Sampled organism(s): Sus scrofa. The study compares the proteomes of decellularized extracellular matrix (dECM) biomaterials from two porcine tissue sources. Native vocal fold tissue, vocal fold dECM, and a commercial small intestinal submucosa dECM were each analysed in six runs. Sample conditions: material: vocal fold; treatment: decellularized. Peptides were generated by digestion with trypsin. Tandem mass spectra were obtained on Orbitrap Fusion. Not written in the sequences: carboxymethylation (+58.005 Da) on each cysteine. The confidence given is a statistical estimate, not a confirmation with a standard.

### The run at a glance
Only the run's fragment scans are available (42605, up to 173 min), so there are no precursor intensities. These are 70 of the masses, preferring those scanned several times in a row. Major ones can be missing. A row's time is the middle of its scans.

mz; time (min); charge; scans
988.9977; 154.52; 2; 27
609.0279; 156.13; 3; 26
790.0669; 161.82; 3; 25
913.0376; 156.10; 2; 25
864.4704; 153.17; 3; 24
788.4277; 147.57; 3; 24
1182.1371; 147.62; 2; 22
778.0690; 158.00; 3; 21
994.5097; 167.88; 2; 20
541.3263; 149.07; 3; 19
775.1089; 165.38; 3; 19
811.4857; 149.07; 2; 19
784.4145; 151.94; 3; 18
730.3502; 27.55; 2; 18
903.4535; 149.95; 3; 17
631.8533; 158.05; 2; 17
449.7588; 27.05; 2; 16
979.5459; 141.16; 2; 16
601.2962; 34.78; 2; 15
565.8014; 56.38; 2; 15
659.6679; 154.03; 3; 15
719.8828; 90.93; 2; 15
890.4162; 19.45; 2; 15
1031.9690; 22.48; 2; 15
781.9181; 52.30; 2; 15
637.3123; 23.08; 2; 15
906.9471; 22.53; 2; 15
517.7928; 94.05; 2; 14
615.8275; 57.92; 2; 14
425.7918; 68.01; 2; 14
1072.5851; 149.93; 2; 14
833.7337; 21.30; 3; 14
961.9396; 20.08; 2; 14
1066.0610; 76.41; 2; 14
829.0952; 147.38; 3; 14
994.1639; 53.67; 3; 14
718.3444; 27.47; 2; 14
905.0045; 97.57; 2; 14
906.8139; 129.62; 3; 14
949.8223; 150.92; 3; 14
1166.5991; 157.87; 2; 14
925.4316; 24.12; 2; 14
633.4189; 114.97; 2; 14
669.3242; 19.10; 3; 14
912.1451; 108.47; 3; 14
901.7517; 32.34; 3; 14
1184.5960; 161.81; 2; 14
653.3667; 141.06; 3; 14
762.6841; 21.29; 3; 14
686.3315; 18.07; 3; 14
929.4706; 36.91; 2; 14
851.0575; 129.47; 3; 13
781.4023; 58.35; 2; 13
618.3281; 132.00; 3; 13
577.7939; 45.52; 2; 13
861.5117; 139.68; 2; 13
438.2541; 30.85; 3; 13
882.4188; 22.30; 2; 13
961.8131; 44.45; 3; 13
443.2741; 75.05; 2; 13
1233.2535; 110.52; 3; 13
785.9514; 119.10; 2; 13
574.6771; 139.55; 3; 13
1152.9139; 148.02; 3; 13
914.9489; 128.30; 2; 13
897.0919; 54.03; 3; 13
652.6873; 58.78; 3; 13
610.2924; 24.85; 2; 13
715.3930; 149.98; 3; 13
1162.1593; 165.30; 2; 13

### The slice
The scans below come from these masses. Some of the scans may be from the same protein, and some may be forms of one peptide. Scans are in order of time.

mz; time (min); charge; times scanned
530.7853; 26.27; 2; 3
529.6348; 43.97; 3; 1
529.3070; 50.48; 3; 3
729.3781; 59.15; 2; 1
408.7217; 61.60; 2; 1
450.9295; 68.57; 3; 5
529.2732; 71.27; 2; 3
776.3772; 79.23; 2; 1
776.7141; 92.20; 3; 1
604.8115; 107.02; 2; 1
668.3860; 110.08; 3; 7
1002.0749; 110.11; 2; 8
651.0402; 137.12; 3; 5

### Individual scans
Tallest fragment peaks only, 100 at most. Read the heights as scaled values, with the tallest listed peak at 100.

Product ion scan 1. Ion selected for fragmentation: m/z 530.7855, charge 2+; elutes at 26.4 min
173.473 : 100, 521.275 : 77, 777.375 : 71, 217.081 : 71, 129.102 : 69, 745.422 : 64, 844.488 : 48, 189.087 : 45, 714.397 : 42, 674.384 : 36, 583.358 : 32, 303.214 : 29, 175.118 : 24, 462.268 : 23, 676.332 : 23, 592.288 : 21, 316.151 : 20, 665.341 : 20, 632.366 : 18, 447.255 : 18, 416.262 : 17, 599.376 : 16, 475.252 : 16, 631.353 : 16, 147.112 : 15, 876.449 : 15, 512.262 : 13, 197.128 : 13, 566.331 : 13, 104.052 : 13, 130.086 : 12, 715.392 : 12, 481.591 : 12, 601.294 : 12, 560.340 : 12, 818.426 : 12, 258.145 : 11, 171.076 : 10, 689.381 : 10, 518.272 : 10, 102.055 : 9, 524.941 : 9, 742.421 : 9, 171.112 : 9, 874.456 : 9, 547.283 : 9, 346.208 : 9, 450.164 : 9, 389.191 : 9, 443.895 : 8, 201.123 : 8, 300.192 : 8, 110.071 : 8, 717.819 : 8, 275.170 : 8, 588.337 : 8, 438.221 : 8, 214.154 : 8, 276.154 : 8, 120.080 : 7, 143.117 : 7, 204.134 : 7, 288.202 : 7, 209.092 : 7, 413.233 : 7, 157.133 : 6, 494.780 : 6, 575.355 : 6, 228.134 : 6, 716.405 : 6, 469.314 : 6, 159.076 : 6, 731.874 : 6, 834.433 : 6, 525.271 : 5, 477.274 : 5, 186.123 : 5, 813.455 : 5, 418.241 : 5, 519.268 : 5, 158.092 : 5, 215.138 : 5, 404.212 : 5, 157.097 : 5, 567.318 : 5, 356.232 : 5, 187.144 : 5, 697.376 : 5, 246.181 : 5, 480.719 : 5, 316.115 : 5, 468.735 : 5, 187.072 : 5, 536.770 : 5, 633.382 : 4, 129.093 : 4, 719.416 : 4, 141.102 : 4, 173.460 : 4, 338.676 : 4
Proposed sequence: SEVANLTAAGK
Certainty: 99%
Explained peaks:
ion	m/z
y1 +K	147.112
y2 +G	204.134
y3 +A	275.170
y4 +A	346.208
y5 +T	447.255
y6 +L	560.340
y7 +N	674.384
y8 +A	745.422
y9 +V	844.488
b2 +SE	217.081
b3 +V	316.151
y1-H2O	129.102
y1-NH3	130.086
y2-H2O	186.123
y3-NH3	258.145
a2	189.087
immonium E	102.055

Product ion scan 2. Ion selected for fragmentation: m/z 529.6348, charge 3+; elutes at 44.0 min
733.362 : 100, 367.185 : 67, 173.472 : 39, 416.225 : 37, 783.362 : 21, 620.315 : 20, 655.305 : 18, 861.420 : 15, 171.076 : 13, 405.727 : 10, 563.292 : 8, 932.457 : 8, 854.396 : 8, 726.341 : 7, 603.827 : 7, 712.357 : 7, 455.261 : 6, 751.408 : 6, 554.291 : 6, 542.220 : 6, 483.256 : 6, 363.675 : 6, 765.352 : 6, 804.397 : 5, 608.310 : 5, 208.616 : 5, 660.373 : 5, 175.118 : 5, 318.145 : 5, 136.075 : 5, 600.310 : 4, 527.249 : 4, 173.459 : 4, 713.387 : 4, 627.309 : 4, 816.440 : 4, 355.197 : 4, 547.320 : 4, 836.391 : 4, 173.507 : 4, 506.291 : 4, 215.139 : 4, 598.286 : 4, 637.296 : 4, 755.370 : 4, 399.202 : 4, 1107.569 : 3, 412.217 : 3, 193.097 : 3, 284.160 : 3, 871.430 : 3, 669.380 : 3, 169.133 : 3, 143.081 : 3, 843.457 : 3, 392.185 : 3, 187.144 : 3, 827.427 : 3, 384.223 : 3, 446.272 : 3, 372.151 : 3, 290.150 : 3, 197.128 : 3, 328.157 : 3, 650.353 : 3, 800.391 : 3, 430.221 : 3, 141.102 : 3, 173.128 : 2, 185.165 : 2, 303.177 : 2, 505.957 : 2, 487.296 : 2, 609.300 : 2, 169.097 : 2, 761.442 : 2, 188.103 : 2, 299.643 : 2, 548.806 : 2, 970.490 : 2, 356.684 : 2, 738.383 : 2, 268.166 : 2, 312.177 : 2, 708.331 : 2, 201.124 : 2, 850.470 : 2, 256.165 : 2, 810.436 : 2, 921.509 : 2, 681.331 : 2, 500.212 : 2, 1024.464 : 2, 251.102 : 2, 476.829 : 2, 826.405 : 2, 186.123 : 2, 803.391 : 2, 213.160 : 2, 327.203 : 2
Proposed sequence: APVLVN[Deamidated]AAVTYSKPR
Certainty: 90%
Explained peaks:
ion	m/z
y1 +R	175.118
y4 +SKP	487.296
y5 +Y	650.353
y6 +T	751.408
y7 +V	850.470
y8 +A	921.509
y10 +N[Deamidated]A	1107.569
y10^2	554.291
y11^2 +V	603.827
y12^2 +L	660.373
y14^3 +PV	505.957
b2 +AP	169.097
b3 +V	268.166
a2	141.102
immonium Y	136.075
y14^3 iso1	506.291

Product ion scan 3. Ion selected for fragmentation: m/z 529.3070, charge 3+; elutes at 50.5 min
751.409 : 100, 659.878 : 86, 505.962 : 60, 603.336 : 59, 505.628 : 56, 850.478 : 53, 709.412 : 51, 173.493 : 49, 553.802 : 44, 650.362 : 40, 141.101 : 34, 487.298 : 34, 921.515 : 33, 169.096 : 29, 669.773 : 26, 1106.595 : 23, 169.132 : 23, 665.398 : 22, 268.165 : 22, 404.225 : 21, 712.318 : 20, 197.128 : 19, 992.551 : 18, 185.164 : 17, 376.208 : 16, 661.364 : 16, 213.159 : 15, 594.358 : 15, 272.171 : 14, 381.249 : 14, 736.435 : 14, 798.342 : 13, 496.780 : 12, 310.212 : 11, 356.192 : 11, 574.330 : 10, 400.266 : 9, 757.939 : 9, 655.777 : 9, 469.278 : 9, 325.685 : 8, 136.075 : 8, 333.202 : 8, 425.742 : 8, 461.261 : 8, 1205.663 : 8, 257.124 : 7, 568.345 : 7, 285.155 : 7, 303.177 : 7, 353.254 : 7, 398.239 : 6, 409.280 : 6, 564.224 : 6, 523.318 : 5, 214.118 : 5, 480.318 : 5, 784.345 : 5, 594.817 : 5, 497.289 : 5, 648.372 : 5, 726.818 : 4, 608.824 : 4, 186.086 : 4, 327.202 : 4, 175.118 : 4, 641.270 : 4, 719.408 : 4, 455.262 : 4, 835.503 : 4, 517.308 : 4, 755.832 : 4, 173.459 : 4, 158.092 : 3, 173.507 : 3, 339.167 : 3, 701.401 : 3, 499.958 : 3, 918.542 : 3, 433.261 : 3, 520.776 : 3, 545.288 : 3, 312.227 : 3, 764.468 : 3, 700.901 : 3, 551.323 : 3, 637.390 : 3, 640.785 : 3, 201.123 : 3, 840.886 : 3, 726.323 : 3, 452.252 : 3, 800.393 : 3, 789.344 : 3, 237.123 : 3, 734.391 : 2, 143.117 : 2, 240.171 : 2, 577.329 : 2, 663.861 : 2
Against scan 2, the neutral mass is about 0.98 Da lighter. Shared peaks include that scan's b2, b3, y1, y4, y5, y6, y7 and y8. Moved by the same mass, divided by the ion's charge: scan 2's y10 to 1106.595, y10^2 to 553.802, y11^2 to 603.336, y12^2 to 659.878, y14^3 to 505.628.
Proposed sequence: APVLVNAAVTYSKPR
Certainty: 99%
Explained peaks:
ion	m/z
y1 +R	175.118
y2 +P	272.171
y3 +K	400.266
y4 +S	487.298
y5 +Y	650.362
y5^2	325.685
y6 +T	751.409
y6^2	376.208
y7 +V	850.478
y7^2	425.742
y8 +A	921.515
y8^2	461.261
y9 +A	992.551
y9^2	496.780
y10 +N	1106.595
y10^2	553.802
y11 +V	1205.663
y11^2	603.336
y12^2 +L	659.878
y13^2 +V	709.412
y14^2 +P	757.939
y14^3	505.628
b2 +AP	169.096
b3 +V	268.165
b4 +L	381.249
b5 +V	480.318
b6 +N	594.358
b7 +A	665.398
b8 +A	736.435
b9 +V	835.503
y1-NH3	158.092
y8-H2O^2	452.252
y10-NH3^2	545.288
y11-NH3^2	594.817
y13-NH3^2	700.901
b6-NH3	577.329
b7-NH3	648.372
b8-NH3	719.408
b10-H2O	918.542
a2	141.101
a3	240.171
a4	353.254
PV-CO internal	169.132
VL-CO internal	185.164
NA internal	186.086
PV internal	197.128
VT internal	201.123
VL internal	213.159
VN internal	214.118
NAA internal	257.124
VNA internal	285.155
PVL internal	310.212
VLV internal	312.227
LVN internal	327.202
VNAA internal	356.192
LVNA internal	398.239
PVLV internal	409.280
immonium Y	136.075
y14^3 iso1	505.962
y13-NH3^2 iso1	701.401

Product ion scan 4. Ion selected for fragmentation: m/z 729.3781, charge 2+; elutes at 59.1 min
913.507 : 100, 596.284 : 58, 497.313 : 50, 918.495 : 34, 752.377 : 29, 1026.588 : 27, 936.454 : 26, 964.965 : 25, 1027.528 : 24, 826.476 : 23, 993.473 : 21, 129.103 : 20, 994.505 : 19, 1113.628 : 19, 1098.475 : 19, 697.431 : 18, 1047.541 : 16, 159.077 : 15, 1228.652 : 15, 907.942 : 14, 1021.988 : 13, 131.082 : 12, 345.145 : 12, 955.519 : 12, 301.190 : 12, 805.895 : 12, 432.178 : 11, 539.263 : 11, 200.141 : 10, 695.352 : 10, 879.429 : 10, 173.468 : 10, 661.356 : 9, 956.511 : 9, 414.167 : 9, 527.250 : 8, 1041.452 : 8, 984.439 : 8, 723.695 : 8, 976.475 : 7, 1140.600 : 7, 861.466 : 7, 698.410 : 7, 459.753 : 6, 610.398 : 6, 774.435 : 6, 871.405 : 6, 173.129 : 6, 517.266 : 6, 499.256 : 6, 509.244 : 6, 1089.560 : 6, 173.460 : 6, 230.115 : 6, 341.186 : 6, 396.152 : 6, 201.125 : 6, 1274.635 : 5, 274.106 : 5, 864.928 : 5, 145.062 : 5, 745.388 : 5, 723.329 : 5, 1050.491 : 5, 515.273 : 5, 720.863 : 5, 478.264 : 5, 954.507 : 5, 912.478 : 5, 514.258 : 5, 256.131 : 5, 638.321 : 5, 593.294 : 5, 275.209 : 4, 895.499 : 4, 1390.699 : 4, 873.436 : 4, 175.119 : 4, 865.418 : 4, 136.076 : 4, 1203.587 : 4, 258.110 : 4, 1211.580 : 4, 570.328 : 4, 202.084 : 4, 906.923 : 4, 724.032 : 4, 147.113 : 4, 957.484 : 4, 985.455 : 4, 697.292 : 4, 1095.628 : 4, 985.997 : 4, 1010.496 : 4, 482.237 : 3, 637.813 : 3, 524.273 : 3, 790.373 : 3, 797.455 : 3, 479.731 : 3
Proposed sequence: SAADSISESIPVGPK
Certainty: 99%
Explained peaks:
ion	m/z
y1 +K	147.113
y3 +GP	301.190
y5 +PV	497.313
y6 +I	610.398
y7 +S	697.431
y8 +E	826.476
y9 +S	913.507
y10 +I	1026.588
y11 +S	1113.628
y12 +D	1228.652
b2 +SA	159.077
b3 +A	230.115
b4 +D	345.145
b5 +S	432.178
y1-H2O	129.103
y9-H2O	895.499
y11-H2O	1095.628
b5-H2O	414.167
b6-H2O	527.250
a2	131.082
precursor-NH3^2	720.863
AAD internal	258.110
ADS internal	274.106
Another precursor seems to contribute: SGGGGGGFGRVSLGGACGVGGYGSR, charge 3, m/z 729.67; its peaks: b2 145.062, y1 175.119, b3 202.084, y4 482.237, y5 539.263, y6 596.284, y7 695.352, y8 752.377, b12 976.475, y11 1041.452, b13 1089.560, y12 1098.475, b16 1274.635

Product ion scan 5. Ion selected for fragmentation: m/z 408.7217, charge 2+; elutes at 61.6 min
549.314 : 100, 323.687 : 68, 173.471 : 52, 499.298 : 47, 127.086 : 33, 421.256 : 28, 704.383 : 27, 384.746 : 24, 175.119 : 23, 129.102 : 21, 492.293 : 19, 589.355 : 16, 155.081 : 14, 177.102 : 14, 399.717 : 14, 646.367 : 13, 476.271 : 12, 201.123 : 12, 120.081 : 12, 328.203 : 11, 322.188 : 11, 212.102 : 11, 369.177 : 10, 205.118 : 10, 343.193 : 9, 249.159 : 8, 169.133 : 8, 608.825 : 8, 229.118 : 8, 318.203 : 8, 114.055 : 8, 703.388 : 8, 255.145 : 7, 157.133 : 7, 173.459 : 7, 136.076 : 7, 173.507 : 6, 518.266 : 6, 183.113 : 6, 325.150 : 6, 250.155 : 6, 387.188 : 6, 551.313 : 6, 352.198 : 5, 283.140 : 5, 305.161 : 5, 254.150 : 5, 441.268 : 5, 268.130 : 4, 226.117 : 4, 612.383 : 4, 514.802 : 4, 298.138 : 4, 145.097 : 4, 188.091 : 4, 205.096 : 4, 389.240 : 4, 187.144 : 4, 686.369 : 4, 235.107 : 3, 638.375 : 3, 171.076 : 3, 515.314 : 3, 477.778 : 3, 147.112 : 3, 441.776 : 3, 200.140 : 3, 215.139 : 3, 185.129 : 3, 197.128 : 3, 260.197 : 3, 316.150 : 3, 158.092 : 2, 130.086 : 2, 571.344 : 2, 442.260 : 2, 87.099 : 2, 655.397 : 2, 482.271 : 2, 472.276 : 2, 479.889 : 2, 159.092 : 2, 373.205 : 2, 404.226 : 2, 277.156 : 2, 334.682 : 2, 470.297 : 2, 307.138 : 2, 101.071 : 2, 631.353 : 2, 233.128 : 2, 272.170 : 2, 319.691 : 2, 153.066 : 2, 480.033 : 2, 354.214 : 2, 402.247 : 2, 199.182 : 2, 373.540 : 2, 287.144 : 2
Proposed sequence: [Acetyl]-AGPGAVFR
Certainty: 99%
Explained peaks:
ion	m/z
y1 +R	175.119
y2 +F	322.188
y3 +V	421.256
y4 +A	492.293
y5 +G	549.314
y6 +P	646.367
y6^2	323.687
y7 +G	703.388
y7^2	352.198
b1 +[Acetyl]-A	114.055
b2 +G	171.076
b3 +P	268.130
b4 +G	325.150
y1-NH3	158.092
y2-NH3	305.161
y3-NH3	404.226
b2-H2O	153.066
b4-H2O	307.138
precursor-H2O^2	399.717
GPG internal	212.102
PGA internal	226.117
GPGA internal	283.140
immonium F	120.081

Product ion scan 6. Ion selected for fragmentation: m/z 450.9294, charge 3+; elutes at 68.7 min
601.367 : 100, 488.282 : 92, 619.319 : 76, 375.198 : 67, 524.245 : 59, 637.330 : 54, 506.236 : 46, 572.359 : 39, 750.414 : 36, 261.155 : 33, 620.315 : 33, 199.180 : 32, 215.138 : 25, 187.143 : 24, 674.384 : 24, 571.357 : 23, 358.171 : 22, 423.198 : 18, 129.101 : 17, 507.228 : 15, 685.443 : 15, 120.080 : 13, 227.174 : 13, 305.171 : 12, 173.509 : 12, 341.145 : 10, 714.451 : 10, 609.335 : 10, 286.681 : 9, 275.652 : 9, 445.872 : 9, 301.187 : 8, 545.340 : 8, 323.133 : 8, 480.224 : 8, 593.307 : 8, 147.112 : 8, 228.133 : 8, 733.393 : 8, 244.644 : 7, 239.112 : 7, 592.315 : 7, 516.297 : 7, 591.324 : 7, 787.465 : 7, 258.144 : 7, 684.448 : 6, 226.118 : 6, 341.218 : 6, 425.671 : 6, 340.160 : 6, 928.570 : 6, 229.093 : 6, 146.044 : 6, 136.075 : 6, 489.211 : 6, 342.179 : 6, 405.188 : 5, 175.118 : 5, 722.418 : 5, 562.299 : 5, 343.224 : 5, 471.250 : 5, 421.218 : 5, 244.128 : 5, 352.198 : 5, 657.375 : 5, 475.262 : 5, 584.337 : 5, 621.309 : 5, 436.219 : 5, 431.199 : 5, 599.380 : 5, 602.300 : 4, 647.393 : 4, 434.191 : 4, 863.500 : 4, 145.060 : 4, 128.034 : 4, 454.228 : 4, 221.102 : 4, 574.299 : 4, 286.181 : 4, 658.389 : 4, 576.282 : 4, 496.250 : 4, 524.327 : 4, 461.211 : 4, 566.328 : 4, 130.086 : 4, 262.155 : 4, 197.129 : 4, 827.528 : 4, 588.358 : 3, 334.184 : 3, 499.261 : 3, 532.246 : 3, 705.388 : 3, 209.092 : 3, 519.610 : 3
Proposed sequence: unknown

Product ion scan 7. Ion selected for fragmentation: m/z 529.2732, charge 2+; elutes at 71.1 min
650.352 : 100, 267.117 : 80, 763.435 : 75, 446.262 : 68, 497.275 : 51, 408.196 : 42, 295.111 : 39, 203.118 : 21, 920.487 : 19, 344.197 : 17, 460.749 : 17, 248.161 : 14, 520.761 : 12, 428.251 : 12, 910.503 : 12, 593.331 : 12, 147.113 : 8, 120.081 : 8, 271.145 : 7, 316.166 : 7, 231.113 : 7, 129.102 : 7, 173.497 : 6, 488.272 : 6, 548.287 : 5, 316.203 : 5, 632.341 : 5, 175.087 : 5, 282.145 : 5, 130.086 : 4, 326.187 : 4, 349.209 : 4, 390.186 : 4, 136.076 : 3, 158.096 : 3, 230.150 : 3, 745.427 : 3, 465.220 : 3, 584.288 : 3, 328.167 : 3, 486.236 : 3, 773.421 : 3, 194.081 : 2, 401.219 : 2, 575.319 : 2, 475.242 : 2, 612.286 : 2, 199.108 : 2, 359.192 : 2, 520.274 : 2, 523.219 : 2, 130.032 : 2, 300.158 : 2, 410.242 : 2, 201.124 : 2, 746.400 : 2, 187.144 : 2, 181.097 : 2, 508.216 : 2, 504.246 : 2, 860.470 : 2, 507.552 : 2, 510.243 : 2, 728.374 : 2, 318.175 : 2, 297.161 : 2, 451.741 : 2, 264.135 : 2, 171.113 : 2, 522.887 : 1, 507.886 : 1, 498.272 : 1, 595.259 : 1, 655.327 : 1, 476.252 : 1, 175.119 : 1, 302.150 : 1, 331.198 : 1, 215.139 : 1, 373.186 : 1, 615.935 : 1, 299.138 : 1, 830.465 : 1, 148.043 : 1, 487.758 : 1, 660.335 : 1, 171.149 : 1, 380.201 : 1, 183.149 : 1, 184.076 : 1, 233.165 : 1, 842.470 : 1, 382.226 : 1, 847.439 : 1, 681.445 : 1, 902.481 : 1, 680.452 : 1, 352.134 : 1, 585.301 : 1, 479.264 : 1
Proposed sequence: M[Oxidation]FLGFPTTK
Certainty: 99%
Explained peaks:
ion	m/z
y1 +K	147.113
y2 +T	248.161
y3 +T	349.209
y4 +P	446.262
y5 +F	593.331
y6 +G	650.352
y7 +L	763.435
y7^2	382.226
y8 +F	910.503
b2 +M[Oxidation]F	295.111
b3 +L	408.196
b4 +G	465.220
b5 +F	612.286
y1-H2O	129.102
y1-NH3	130.086
y2-H2O	230.150
y3-H2O	331.198
y4-H2O	428.251
y5-H2O	575.319
y6-H2O	632.341
y7-H2O	745.427
b2-CH4SO	231.113
b3-CH4SO	344.197
b3-H2O	390.186
b4-CH4SO	401.219
b5-CH4SO	548.287
b8-CH4SO	847.439
a2	267.117
a3	380.201
a5	584.288
precursor-CH4SO^2	497.275
precursor-H2O^2	520.274
precursor-NH3^2	520.761
LG internal	171.113
PT-H2O internal	181.097
PT internal	199.108
PTT-H2O internal	282.145
PTT internal	300.158
GFP internal	302.150
immonium F	120.081

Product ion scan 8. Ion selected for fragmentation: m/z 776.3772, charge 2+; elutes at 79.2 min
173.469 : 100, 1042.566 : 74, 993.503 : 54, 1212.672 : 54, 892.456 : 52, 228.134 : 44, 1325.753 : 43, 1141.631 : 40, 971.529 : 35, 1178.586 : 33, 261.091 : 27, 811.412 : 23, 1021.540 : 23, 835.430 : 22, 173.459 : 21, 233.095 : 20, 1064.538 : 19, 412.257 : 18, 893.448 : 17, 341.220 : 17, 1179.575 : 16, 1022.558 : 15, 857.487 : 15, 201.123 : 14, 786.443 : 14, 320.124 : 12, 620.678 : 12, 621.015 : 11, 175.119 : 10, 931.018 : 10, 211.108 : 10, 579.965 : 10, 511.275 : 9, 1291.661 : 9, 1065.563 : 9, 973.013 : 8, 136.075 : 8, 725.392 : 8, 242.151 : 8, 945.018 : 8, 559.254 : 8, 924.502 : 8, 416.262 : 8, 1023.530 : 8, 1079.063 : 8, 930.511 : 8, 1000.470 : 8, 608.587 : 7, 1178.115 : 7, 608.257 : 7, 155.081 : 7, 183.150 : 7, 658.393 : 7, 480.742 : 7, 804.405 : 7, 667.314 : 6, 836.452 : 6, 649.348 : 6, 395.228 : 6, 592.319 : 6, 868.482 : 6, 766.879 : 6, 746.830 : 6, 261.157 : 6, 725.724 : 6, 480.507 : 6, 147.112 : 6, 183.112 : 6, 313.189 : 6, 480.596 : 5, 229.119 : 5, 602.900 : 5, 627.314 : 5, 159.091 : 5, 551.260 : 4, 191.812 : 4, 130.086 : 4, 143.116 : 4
Proposed sequence: CVINATGPFTDTVR
Certainty: 99%
Explained peaks:
ion	m/z
y1 +R	175.119
y7	835.430
y8 +G	892.456
y9 +T	993.503
y10 +A	1064.538
y11 +N	1178.586
y12 +I	1291.661
b2 +CV	261.091
b5 +INA	559.254
a2	233.095

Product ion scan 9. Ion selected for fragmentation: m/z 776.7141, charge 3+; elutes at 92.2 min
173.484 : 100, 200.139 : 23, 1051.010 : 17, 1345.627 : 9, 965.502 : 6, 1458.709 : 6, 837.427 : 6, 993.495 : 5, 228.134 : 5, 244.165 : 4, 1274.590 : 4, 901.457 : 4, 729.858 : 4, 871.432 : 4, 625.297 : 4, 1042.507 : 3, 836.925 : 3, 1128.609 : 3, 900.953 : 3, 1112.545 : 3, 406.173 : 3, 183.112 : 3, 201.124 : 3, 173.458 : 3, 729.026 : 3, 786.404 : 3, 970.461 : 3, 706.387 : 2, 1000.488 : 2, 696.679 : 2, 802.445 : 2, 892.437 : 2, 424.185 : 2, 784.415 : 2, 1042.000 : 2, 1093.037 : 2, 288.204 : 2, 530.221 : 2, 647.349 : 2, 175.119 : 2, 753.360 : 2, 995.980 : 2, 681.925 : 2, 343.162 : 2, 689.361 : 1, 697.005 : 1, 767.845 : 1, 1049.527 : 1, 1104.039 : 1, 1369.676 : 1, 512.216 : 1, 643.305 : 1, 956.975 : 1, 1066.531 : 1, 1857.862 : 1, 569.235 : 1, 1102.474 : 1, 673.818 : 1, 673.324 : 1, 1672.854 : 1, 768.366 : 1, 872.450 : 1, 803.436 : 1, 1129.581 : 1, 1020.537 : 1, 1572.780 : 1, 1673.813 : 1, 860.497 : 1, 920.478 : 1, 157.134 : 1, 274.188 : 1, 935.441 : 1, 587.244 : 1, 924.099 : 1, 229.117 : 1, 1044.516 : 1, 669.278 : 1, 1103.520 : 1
Proposed sequence: NIDGQQTIIACIESHQFQPK
Certainty: 99%
Explained peaks:
ion	m/z
y2 +PK	244.165
y5 +QFQ	647.349
y6 +H	784.415
y8 +ES	1000.488
y10 +CI	1274.590
y11 +A	1345.627
y11^2	673.324
y12 +I	1458.709
y12^2	729.858
y13^2 +I	786.404
y14 +T	1672.854
y14^2	836.925
y15^2 +Q	900.953
y17^2 +GQ	993.495
y18^2 +D	1051.010
b2 +NI	228.134
b3 +D	343.162
y15-NH3^2	892.437
y18-H2O^2	1042.000
y18-NH3^2	1042.507
b9-H2O	965.502
b17-NH3^2	970.461
a2	200.139
y14^2 iso1	837.427
y15^2 iso1	901.457

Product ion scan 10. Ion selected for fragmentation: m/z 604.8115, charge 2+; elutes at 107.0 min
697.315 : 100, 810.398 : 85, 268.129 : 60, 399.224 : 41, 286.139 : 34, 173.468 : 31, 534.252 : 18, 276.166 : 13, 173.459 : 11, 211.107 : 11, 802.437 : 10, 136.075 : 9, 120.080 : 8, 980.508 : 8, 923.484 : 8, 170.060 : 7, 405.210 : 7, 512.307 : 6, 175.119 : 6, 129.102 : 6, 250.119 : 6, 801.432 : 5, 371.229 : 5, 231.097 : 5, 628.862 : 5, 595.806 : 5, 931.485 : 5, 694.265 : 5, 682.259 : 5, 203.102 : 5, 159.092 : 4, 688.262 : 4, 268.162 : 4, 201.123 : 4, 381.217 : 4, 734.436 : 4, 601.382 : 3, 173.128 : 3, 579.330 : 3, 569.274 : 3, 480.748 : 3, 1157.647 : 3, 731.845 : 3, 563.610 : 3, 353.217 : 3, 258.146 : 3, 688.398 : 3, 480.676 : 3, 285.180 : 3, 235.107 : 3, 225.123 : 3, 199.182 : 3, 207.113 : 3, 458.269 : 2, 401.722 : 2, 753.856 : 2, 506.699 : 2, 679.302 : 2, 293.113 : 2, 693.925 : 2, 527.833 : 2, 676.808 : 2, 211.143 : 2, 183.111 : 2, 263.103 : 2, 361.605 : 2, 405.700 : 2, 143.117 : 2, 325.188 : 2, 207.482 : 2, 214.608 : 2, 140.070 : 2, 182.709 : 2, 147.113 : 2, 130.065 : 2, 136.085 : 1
Proposed sequence: unidentified

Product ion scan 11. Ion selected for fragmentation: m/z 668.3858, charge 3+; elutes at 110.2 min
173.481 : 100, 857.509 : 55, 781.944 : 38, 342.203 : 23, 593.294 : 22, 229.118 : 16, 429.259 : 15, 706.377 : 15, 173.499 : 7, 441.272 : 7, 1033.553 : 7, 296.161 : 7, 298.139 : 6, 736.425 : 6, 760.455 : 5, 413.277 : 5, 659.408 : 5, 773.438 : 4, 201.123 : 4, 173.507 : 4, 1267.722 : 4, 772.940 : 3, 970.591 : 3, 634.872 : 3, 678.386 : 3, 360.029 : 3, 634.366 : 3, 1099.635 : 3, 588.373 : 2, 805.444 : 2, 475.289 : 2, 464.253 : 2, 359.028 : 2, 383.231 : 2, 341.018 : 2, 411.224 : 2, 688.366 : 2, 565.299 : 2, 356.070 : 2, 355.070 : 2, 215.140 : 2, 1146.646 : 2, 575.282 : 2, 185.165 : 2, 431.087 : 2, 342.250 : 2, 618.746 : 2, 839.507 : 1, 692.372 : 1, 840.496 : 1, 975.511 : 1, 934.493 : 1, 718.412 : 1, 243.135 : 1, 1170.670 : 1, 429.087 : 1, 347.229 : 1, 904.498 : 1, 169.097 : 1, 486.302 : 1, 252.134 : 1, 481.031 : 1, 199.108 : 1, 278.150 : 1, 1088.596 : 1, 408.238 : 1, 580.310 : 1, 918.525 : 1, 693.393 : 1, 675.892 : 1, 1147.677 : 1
Proposed sequence: VELVPPTPAEIPTAIQSLK
Certainty: 99%
Explained peaks:
ion	m/z
y3 +SLK	347.229
y4 +Q	475.289
y5 +I	588.373
y6 +A	659.408
y7 +T	760.455
y8 +P	857.509
y8^2	429.259
y9 +I	970.591
y10 +E	1099.635
y11 +A	1170.670
y12 +P	1267.722
y12^2	634.366
y15^2 +PPT	781.944
b2 +VE	229.118
b3 +L	342.203
b4 +V	441.272
b7 +PPT	736.425
b10 +PAE	1033.553
b11 +I	1146.646
y8-H2O	839.507
y13-H2O^2	675.892
y15-H2O^2	772.940
y15-NH3^2	773.438
b7-H2O	718.412
a2	201.123
a4	413.277
PA internal	169.097
PT internal	199.108
EL-CO internal	215.140
EL internal	243.135
PPT-H2O internal	278.150
PPT internal	296.161
PAE internal	298.139
IPTA internal	383.231
PAEI internal	411.224
PPTPA internal	464.253
PPTPAE internal	593.294
y12^2 iso1	634.872

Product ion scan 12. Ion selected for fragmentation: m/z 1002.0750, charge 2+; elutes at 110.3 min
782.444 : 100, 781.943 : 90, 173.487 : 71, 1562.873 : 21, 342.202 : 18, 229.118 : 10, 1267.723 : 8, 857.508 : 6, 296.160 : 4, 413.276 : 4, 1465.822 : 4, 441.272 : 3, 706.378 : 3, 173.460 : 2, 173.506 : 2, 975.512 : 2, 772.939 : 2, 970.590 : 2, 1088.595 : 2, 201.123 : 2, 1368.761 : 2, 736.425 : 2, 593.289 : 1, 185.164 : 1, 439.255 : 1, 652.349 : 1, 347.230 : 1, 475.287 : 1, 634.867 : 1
The same neutral mass as scan 11, at another charge and at about the same time. Recurring here: that scan's b4, b7, y3, y4, y8, y9, y12 and y15^2.
Proposed sequence: VELVPPTPAEIPTAIQSLK
Certainty: 99%
Explained peaks:
ion	m/z
y3 +SLK	347.230
y4 +Q	475.287
y8	857.508
y9 +I	970.590
y12 +PAE	1267.723
y13 +T	1368.761
y14 +P	1465.822
y15 +P	1562.873
y15^2	781.943
b2 +VE	229.118
b3 +L	342.202
b4 +V	441.272
b7 +PPT	736.425
y15-H2O^2	772.939
a2	201.123
a4	413.276
PPT internal	296.160
ELVP internal	439.255
PPTPAE internal	593.289
y15^2 iso1	782.444

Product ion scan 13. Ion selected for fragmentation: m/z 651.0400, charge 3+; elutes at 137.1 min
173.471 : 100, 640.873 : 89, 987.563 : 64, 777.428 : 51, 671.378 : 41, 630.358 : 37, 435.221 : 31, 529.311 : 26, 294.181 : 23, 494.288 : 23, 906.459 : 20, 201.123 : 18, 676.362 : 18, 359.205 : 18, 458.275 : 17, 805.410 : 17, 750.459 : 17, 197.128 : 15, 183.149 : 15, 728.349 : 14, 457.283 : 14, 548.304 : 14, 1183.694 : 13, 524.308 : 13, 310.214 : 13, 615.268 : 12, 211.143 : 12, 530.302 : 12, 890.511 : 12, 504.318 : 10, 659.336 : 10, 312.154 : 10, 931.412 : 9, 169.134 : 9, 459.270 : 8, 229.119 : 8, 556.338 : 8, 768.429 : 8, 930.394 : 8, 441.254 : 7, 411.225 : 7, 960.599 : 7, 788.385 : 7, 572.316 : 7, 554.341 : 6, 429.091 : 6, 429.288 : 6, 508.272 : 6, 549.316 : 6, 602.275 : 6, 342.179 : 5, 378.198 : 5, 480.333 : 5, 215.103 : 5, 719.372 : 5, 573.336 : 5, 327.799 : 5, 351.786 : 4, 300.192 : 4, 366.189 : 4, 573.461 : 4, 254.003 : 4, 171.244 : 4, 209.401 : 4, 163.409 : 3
Proposed sequence: VDPVLFPPVPLFTAVPSR
Certainty: 99%
Explained peaks:
ion	m/z
y3 +PSR	359.205
y4 +V	458.275
y5 +A	529.311
y6 +T	630.358
y7 +F	777.428
y8 +L	890.511
y9 +P	987.563
y9^2	494.288
y11 +PV	1183.694
y12^2 +P	640.873
b2 +VD	215.103
b3 +P	312.154
b4 +V	411.225
b5 +L	524.308
b6 +F	671.378
b7 +P	768.429
y3-NH3	342.179
PV-CO internal	169.134
PL-CO internal	183.149
PV internal	197.128
PL internal	211.143
PPV internal	294.181
PVL internal	310.214
PVLF internal	457.283
PPVPL internal	504.318
PLFTA internal	530.302

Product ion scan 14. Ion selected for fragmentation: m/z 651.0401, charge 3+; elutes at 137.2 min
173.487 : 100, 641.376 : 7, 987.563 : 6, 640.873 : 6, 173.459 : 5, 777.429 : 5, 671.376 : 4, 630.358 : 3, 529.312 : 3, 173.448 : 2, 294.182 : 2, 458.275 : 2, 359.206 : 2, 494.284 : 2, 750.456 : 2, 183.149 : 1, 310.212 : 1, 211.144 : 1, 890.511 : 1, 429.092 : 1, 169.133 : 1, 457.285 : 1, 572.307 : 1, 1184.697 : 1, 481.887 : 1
Same precursor as scan 13 and at about the same time. Shared peaks include scan 13's y4, y5, y6, y7, y8, y9, y9^2 and y12^2.
Proposed sequence: VDPVLFPPVPLFTAVPSR
Certainty: 90%
Explained peaks:
ion	m/z
y3 +PSR	359.206
y4 +V	458.275
y5 +A	529.312
y6 +T	630.358
y7 +F	777.429
y8 +L	890.511
y9 +P	987.563
y9^2	494.284
y12^2 +PPV	640.873
b6	671.376
PPV internal	294.182
PVL internal	310.212
PVLF internal	457.285
y12^2 iso1	641.376

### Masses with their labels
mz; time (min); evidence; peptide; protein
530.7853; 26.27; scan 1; SEVANLTAAGK; ATP5F1C
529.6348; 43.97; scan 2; APVLVN[Deamidated]AAVTYSKPR; ATP5MG
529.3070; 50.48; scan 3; APVLVNAAVTYSKPR; ATP5MG
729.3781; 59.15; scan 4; SAADSISESIPVGPK; USP5
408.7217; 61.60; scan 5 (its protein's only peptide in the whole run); [Acetyl]-AGPGAVFR; Transmembrane protein 256 (A0A8D1AEW6) (rests on one peptide)
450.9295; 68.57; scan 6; unknown; -
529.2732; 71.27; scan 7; M[Oxidation]FLGFPTTK; HBA (or a close relative)
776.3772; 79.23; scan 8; CVINATGPFTDTVR; GPD2
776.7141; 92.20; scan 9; NIDGQQTIIACIESHQFQPK; CAPZA1
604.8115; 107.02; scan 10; unknown; -
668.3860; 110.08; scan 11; VELVPPTPAEIPTAIQSLK; ATP5MG
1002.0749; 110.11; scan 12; VELVPPTPAEIPTAIQSLK; ATP5MG
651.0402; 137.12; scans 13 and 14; VDPVLFPPVPLFTAVPSR; MOGS

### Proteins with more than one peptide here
- Scans 2, 3, 11 and 12: 2 peptides of ATP synthase F(0) complex subunit g, mitochondrial (ATP5MG, A0A287A725). These scans cover residues 12-26 and 36-54 of its 108 residues.